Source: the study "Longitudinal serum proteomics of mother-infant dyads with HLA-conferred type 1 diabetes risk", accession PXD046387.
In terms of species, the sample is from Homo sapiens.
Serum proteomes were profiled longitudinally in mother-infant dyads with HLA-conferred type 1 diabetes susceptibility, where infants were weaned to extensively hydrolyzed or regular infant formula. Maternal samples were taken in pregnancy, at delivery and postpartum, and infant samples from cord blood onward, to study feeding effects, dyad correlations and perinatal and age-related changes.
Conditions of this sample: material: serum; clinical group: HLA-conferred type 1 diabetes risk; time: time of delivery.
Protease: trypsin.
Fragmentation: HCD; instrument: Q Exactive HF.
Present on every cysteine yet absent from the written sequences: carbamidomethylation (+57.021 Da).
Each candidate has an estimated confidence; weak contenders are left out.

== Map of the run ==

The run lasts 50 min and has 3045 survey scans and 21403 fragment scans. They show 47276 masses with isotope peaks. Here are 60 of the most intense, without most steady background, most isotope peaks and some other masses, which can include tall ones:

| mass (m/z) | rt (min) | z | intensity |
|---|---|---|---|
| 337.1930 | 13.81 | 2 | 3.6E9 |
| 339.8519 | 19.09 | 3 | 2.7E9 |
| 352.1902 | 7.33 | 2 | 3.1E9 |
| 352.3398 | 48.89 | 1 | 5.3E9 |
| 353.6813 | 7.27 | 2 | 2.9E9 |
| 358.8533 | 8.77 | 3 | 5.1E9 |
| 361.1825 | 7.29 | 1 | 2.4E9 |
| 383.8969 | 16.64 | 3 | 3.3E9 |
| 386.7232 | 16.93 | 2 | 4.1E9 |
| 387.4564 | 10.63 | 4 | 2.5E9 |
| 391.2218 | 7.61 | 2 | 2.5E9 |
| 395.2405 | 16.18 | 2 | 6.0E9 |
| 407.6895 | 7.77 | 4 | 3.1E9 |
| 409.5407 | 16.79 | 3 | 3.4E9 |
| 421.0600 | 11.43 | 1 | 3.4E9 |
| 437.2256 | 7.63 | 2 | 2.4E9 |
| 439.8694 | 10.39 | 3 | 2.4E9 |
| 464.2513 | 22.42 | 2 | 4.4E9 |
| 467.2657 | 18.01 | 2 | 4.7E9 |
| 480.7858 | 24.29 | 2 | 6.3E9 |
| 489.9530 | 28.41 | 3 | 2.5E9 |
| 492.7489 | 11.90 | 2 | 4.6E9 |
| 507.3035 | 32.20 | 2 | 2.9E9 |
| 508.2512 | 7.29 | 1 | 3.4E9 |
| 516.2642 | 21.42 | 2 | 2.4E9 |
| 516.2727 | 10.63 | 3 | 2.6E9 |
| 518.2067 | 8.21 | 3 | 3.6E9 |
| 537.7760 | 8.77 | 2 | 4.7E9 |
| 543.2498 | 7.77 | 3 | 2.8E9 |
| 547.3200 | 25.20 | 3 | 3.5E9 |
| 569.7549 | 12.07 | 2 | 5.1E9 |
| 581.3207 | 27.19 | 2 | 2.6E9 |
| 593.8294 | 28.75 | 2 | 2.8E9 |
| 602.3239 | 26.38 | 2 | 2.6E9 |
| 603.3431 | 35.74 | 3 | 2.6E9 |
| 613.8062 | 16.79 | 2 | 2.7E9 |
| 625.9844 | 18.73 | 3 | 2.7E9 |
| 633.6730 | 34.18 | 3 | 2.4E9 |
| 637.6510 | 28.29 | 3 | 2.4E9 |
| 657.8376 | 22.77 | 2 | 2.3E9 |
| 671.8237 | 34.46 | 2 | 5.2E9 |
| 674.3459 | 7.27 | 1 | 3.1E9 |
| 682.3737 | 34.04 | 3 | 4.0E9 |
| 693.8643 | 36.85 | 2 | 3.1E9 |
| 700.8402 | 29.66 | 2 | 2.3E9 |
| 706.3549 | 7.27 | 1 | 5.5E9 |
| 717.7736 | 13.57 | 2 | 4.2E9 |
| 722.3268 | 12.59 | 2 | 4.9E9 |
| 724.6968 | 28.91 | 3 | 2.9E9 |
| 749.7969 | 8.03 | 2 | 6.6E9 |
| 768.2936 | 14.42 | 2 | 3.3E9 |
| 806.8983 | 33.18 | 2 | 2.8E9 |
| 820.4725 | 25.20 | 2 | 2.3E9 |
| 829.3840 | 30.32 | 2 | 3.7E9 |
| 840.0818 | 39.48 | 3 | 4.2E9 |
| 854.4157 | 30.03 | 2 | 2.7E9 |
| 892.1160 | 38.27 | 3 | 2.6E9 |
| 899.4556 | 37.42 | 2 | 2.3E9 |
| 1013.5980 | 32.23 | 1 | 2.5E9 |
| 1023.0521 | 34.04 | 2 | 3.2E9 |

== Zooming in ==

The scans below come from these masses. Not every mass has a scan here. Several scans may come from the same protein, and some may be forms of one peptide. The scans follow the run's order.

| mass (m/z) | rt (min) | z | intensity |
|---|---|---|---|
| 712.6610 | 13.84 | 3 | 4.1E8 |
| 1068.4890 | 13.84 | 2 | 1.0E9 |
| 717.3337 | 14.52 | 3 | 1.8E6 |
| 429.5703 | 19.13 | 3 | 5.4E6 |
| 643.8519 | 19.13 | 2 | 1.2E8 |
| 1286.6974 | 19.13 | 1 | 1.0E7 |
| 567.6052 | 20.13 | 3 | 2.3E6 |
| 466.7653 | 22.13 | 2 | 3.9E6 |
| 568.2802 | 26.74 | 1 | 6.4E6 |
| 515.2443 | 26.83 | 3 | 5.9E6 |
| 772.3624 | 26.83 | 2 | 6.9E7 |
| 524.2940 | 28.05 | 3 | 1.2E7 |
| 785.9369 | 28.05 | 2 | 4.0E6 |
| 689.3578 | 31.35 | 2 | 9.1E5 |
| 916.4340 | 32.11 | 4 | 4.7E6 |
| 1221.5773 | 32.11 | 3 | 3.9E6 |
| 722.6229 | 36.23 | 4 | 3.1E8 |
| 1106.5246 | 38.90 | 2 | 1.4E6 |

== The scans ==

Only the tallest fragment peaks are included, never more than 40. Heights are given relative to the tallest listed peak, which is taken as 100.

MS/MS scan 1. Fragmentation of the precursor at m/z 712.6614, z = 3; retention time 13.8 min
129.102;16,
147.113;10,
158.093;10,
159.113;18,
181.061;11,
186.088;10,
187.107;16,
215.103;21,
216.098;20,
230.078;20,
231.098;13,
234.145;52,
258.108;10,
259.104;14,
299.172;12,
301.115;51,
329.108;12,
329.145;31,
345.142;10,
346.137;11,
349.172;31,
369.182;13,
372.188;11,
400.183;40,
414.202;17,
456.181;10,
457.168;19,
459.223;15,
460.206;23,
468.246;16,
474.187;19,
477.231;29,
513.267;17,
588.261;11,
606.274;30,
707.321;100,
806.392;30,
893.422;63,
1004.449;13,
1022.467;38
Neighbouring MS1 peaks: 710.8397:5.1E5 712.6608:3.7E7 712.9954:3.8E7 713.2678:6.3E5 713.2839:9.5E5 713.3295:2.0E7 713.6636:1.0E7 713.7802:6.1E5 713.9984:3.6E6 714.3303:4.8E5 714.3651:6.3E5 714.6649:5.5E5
Best candidate: VDNALQSGNSQESVTEQDSK
Estimated confidence: very strong
Close rivals: -
Assigned peaks: 129.102 y1-18; 147.113 y1; 158.093 int NA-28; 186.088 int NA; 187.107 a2; 215.103 b2; 216.098 int QS; 230.078 int DN; 231.098 int TE; 234.145 y2; 258.108 int QE; 259.104 int SGN; 299.172 int NAL; 301.115 int DNA; 329.145 b3; 345.142 int SQE; 346.137 int SGNS; 349.172 y3; 372.188 a4; 400.183 b4; 414.202 int DNAL; 459.223 y4-18; 460.206 y4-17; 474.187 int TEQD; 477.231 y4; 513.267 b5; 588.261 y5-18; 606.274 y5; 707.321 y6; 806.392 y7; 893.422 y8; 1004.449 y9-18; 1022.467 y9

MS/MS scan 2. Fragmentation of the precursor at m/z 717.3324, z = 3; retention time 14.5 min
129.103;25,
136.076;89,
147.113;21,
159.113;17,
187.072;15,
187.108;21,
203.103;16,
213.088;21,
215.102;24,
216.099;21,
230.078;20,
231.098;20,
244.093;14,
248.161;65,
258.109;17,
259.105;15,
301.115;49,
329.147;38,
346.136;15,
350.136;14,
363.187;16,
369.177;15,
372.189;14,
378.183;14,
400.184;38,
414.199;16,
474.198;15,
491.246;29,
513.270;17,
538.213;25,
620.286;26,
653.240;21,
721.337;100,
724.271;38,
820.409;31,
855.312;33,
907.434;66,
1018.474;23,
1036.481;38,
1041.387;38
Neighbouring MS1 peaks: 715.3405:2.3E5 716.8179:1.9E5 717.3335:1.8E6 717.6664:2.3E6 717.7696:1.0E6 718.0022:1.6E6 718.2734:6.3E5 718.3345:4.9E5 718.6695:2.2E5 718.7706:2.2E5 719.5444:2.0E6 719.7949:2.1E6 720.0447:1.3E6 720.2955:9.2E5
Best candidate: not identified

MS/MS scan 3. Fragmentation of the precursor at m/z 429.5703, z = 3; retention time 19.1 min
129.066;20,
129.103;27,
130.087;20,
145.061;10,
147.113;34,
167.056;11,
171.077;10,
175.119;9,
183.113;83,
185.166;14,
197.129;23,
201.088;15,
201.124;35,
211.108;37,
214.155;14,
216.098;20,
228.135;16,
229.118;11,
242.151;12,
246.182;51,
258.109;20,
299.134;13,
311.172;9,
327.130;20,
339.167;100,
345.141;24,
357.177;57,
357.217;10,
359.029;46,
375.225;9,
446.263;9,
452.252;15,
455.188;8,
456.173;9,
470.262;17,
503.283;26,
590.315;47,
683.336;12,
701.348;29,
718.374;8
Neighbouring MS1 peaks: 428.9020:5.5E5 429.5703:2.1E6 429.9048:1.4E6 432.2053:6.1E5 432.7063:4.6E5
Best candidate: EVQLVQSGAEVK
Estimated confidence: very strong
Close rivals: -
Assigned peaks: 129.066 int GA; 129.103 y1-18; 130.087 y1-17; 145.061 int SG; 147.113 y1; 201.088 int AE; 201.124 a2; 211.108 b2-18; 214.155 int QL-28; 216.098 int QS; 228.135 int VQ; 229.118 b2; 242.151 int QL; 246.182 y2; 258.109 int GAE; 339.167 b3-18; 345.141 int SGAE; 357.177 b3; 357.217 y3-18; 375.225 y3; 446.263 y4; 452.252 b4-18; 470.262 b4; 503.283 y5; 590.315 y6; 701.348 y7-17; 718.374 y7

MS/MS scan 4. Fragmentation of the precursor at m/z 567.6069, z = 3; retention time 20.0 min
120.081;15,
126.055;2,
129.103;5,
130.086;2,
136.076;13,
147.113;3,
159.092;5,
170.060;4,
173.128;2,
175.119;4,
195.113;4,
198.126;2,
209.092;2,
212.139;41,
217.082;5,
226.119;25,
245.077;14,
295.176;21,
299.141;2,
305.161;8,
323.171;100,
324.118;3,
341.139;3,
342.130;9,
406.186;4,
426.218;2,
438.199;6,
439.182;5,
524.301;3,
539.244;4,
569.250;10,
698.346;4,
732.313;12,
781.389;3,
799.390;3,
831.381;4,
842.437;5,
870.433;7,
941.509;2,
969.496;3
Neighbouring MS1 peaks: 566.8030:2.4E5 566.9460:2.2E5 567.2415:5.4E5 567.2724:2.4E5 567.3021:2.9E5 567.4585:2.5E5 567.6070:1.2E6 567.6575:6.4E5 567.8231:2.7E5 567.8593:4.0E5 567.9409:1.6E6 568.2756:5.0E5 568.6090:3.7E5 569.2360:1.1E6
Best candidate: SLRPEDTAVYYCAR
Estimated confidence: very strong
Close rivals: -
Assigned peaks: 136.076 Y immonium; 173.128 a2; 175.119 y1; 406.186 y3; 569.250 y4; 698.346 b6; 732.313 y5; 781.389 b7-18; 799.390 b7; 831.381 y6; 842.437 a8; 870.433 b8; 941.509 a9; 969.496 b9

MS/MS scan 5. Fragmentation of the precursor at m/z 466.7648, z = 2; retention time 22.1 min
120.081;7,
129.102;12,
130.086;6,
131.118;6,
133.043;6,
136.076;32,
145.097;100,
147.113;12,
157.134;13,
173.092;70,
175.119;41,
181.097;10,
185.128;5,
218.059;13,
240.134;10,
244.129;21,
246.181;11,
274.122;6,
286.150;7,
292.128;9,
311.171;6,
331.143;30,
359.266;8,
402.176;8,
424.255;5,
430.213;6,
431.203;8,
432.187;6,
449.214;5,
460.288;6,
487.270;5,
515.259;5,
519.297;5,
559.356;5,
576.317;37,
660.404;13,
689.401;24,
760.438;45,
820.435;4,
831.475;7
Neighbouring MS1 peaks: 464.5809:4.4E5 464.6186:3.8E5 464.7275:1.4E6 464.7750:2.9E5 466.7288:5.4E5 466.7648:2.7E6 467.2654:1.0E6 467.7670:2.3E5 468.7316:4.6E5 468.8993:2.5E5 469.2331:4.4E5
Best candidate: TAALGCLVK
Estimated confidence: very strong
Close rivals: -
Assigned peaks: 129.102 y1-18; 130.086 y1-17; 133.043 C(cam) immonium; 145.097 a2; 147.113 y1; 157.134 int AL-28; 173.092 b2; 185.128 int AL; 218.059 int GC; 244.129 b3; 246.181 y2; 274.122 int CL; 331.143 int LGC; 359.266 y3; 430.213 int GCLV; 519.297 y4; 576.317 y5; 689.401 y6; 760.438 y7; 831.475 y8

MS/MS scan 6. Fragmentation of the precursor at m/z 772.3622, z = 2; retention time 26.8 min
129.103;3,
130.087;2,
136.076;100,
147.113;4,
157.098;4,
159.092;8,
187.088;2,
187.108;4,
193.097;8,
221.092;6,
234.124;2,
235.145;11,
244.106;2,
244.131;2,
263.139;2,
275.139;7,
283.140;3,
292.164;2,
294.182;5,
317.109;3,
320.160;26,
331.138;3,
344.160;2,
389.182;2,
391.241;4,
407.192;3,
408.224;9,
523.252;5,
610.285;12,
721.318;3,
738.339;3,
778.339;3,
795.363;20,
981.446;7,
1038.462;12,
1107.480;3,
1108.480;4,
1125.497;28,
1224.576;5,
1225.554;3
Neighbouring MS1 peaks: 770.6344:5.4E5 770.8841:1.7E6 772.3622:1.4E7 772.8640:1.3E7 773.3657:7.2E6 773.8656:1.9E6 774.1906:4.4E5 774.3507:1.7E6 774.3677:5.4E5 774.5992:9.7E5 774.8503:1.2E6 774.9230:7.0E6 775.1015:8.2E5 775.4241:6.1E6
Best candidate: VGYVSGWGQSDNFK
Estimated confidence: very strong
Close rivals: -
Assigned peaks: 129.103 a2; 130.087 y1-17; 136.076 Y immonium; 147.113 y1; 157.098 b2; 159.092 W immonium; 187.108 int VS; 193.097 int GY-28; 221.092 int GY; 235.145 int YV-28; 244.106 int GW; 244.131 int VSG; 263.139 int YV; 292.164 a3; 294.182 y2; 317.109 int SDN; 320.160 b3; 331.138 int SGW; 389.182 y7-18(2+); 407.192 int GYVS; 408.224 y3; 523.252 y4; 610.285 y5; 721.318 y6-17; 738.339 y6; 778.339 y7-17; 795.363 y7; 981.446 y8; 1038.462 y9; 1107.480 y10-18; 1108.480 y10-17; 1125.497 y10; 1224.576 y11

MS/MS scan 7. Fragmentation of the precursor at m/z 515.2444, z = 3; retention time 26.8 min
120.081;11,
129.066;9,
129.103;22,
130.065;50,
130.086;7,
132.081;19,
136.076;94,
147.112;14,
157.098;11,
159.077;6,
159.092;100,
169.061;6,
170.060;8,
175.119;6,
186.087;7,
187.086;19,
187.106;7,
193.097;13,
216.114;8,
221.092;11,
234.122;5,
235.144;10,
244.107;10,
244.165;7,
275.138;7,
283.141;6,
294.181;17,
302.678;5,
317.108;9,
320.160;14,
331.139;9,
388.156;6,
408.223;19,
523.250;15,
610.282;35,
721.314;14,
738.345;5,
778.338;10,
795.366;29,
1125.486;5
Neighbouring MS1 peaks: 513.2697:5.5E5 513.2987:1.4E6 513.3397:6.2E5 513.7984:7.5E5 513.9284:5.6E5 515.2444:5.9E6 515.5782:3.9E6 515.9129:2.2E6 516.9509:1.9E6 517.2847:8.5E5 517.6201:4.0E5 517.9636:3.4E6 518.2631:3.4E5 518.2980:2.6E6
The same neutral mass as scan 6, in a different charge state and at about the same time. Shared peaks include that scan's y1, y2, y3, y4, y5, y6, y7 and y10.
Best candidate: VGYVSGWGQSDNFK
Estimated confidence: very strong
Close rivals: -
Assigned peaks: 120.081 F immonium; 129.103 a2; 130.086 y1-17; 136.076 Y immonium; 147.112 y1; 157.098 b2; 159.092 W immonium; 186.087 int GQ; 187.106 int VS; 193.097 int GY-28; 216.114 int GW-28; 221.092 int GY; 244.107 int GW; 294.181 y2; 317.108 int SDN; 320.160 b3; 331.139 int SGW; 408.223 y3; 523.250 y4; 610.282 y5; 721.314 y6-17; 738.345 y6; 778.338 y7-17; 795.366 y7; 1125.486 y10

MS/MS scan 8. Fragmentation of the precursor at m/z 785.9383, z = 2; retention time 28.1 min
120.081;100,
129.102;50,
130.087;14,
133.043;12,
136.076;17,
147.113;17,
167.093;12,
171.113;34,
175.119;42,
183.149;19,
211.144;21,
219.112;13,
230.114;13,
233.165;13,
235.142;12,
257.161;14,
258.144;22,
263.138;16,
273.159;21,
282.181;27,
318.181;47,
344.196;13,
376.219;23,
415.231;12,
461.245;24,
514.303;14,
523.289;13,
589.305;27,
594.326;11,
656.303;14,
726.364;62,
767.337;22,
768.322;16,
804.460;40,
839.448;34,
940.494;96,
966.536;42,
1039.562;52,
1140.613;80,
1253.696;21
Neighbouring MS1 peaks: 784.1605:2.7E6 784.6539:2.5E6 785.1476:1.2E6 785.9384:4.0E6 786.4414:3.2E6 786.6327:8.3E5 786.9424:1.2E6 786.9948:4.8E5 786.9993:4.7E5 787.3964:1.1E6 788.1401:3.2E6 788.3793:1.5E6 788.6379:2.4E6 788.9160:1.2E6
Best candidate: VAFLTVTLHQGGATR
Estimated confidence: very strong
Close rivals: -
Assigned peaks: 120.081 F immonium; 171.113 b2; 175.119 y1; 219.112 int AF; 230.114 int GAT; 318.181 b3; 461.245 y5; 514.303 b5-18; 589.305 y6; 726.364 y7; 839.448 y8; 940.494 y9; 1039.562 y10; 1140.613 y11; 1253.696 y12
Likely co-fragmented peptide: KGDTFSCM[+15.9949]VGHEALPLAFTQK, charge 3, m/z 785.05; its peaks: 147.113 y1; 376.219 y3; 523.289 y4; 594.326 y5; 804.460 y7

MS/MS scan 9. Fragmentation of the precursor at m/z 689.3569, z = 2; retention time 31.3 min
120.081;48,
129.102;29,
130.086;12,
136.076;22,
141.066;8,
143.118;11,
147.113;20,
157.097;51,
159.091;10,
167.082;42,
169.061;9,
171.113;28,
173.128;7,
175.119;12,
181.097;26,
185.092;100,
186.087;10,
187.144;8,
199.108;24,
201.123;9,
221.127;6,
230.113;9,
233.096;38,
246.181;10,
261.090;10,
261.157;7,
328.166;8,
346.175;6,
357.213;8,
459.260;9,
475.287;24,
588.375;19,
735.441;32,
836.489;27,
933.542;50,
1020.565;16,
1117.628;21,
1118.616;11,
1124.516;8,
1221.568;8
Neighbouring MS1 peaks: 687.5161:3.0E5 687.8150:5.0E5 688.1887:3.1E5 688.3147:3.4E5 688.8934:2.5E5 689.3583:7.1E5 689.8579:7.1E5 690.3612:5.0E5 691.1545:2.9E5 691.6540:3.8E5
Best candidate: EMPSPTFLTQVK
Estimated confidence: very strong
Close rivals: -
Assigned peaks: 120.081 F immonium; 129.102 y1-18; 130.086 y1-17; 147.113 y1; 157.097 int PS-28; 167.082 int PS-18; 171.113 int PT-28; 181.097 int PT-18; 185.092 int PS; 199.108 int PT; 230.113 int TQ; 233.096 a2; 246.181 y2; 261.090 b2; 328.166 int PTF-18; 346.175 int PTF; 357.213 y3-17; 459.260 int PTFL; 475.287 y4; 588.375 y5; 735.441 y6; 836.489 y7; 933.542 y8; 1020.565 y9; 1117.628 y10

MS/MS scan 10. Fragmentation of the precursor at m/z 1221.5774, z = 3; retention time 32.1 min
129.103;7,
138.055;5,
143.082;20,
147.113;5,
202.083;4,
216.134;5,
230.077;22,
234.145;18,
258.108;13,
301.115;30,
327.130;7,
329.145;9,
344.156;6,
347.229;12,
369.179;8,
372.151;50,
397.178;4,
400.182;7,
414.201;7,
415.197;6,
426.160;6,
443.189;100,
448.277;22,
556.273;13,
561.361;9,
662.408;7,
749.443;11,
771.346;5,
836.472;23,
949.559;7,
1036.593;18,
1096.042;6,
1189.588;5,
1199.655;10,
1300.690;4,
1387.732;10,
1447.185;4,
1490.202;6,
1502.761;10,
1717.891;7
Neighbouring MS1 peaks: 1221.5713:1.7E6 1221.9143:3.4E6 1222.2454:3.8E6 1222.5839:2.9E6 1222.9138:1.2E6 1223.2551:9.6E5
Best candidate: [+43.0058]-VDNALQSGNSQESVTEQDSKDSTYSLSSTLTLSK
Estimated confidence: strong
Close rivals: -
Assigned peaks: 129.103 y1-18; 143.082 b1; 147.113 y1; 202.083 int NS; 216.134 y2-18; 230.077 int DN; 234.145 y2; 258.108 b2; 301.115 int DNA; 344.156 a3; 347.229 y3; 372.151 b3; 414.201 int DNAL; 415.197 a4; 426.160 b4-17; 443.189 b4; 448.277 y4; 556.273 b5; 561.361 y5; 662.408 y6; 749.443 y7; 836.472 y8; 949.559 y9; 1036.593 y10; 1096.042 y20(2+); 1199.655 y11; 1300.690 y12; 1387.732 y13; 1490.202 y28(2+); 1502.761 y14; 1717.891 y16

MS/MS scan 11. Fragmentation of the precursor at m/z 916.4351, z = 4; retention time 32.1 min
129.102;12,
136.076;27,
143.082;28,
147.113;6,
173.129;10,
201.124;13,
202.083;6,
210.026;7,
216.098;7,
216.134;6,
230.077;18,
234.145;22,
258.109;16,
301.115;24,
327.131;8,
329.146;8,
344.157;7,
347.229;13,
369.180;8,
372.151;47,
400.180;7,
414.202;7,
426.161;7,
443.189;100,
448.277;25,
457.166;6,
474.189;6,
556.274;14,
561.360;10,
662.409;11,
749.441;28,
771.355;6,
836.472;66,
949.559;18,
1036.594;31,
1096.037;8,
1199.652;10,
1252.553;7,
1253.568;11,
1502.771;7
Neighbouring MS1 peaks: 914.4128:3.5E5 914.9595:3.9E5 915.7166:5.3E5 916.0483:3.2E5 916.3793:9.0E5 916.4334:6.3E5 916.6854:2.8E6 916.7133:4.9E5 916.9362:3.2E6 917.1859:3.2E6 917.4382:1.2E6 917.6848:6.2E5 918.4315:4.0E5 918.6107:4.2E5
Same neutral mass as scan 10, at another charge and at about the same time. The peaks in common include that scan's y6, y7, y8, y9, y10, y11, y14 and y20(2+).
Best candidate: [+43.0058]-VDNALQSGNSQESVTEQDSKDSTYSLSSTLTLSK
Estimated confidence: strong
Close rivals: -
Assigned peaks: 129.102 y1-18; 136.076 Y immonium; 143.082 b1; 147.113 y1; 173.129 int VT-28; 201.124 int VT; 202.083 int NS; 216.098 int QS; 216.134 y2-18; 230.077 int DN; 234.145 y2; 258.109 b2; 301.115 int DNA; 344.157 a3; 347.229 y3; 372.151 b3; 414.202 int DNAL; 426.161 b4-17; 443.189 b4; 448.277 y4; 556.274 b5; 561.360 y5; 662.409 y6; 749.441 y7; 836.472 y8; 949.559 y9; 1036.594 y10; 1096.037 y20(2+); 1199.652 y11; 1502.771 y14

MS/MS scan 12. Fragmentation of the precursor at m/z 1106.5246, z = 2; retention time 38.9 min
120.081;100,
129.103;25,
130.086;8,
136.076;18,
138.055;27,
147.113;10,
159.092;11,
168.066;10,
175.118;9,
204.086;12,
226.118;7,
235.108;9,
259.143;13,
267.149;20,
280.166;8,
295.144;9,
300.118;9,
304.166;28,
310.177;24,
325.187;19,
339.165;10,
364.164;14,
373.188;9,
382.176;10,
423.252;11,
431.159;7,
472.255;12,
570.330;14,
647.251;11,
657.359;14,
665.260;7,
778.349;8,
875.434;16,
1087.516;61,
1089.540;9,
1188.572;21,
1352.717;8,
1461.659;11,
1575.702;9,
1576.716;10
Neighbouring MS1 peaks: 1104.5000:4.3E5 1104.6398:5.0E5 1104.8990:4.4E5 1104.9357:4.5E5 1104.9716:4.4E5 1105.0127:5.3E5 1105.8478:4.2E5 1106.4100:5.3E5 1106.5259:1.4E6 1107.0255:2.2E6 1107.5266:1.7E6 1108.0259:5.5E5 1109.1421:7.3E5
Best candidate: GVFFSVNSWTPDSMSFIYK
Estimated confidence: very strong
Close rivals: -
Assigned peaks: 120.081 F immonium; 129.103 a2; 130.086 y1-17; 136.076 Y immonium; 147.113 y1; 159.092 W immonium; 235.108 int FS; 267.149 int FF-28; 295.144 int FF; 300.118 int PDS; 304.166 b3; 310.177 y2; 364.164 int FFS-18; 382.176 int FFS; 431.159 int PDSM; 570.330 y4; 657.359 y5; 665.260 int PDSMSF; 875.434 y7; 1087.516 y9; 1188.572 y10; 1461.659 y12; 1575.702 y13; 1576.716 y13 isotope

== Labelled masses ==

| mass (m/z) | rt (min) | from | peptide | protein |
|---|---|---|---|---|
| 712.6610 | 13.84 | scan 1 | VDNALQSGNSQESVTEQDSK | Immunoglobulin kappa light chain (P0DOX7) (or a close relative) |
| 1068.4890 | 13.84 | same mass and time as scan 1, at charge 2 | VDNALQSGNSQESVTEQDSK | Immunoglobulin kappa light chain (P0DOX7) (or a close relative) |
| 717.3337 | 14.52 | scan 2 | unlabelled | - |
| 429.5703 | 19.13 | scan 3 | EVQLVQSGAEVK | IGHV5-51 (or a close relative) |
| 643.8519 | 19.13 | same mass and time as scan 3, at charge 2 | EVQLVQSGAEVK | IGHV5-51 (or a close relative) |
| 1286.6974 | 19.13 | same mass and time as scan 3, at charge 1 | EVQLVQSGAEVK | IGHV5-51 (or a close relative) |
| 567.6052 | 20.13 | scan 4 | SLRPEDTAVYYCAR | Immunoglobulin gamma-1 heavy chain (P0DOX5) |
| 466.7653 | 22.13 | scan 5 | TAALGCLVK | Immunoglobulin gamma-1 heavy chain (P0DOX5) (or a close relative) |
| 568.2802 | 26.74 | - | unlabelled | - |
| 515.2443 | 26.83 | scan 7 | VGYVSGWGQSDNFK | HPR |
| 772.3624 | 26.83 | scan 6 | VGYVSGWGQSDNFK | HPR |
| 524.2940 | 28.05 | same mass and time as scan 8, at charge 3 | VAFLTVTLHQGGATR | GPLD1 |
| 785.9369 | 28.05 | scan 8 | VAFLTVTLHQGGATR | GPLD1 |
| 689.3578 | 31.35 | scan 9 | EMPSPTFLTQVK | APOC2 |
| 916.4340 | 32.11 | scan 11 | [+43.0058]-VDNALQSGNSQESVTEQDSKDSTYSLSSTLTLSK | Immunoglobulin kappa light chain (P0DOX7) (or a close relative) |
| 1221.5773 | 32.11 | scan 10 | [+43.0058]-VDNALQSGNSQESVTEQDSKDSTYSLSSTLTLSK | Immunoglobulin kappa light chain (P0DOX7) (or a close relative) |
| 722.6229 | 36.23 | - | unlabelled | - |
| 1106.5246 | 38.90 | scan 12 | GVFFSVNSWTPDSMSFIYK | GPLD1 |

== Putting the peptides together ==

- Scans 1, 10 and 11: 2 peptides of Immunoglobulin kappa light chain (P0DOX7). These scans cover residues 150-183 of its 214 residues. Each could also come from a close relative.
- Scans 4 and 5: 2 peptides of Immunoglobulin gamma-1 heavy chain (P0DOX5). These scans cover residues 85-98 and 141-149 of its 449 residues. 1 of the peptides could also come from a close relative.
- Scans 8 and 12: 2 peptides of Phosphatidylinositol-glycan-specific phospholipase D (GPLD1, P80108). These scans cover residues 326-344 and 679-693 of its 840 residues.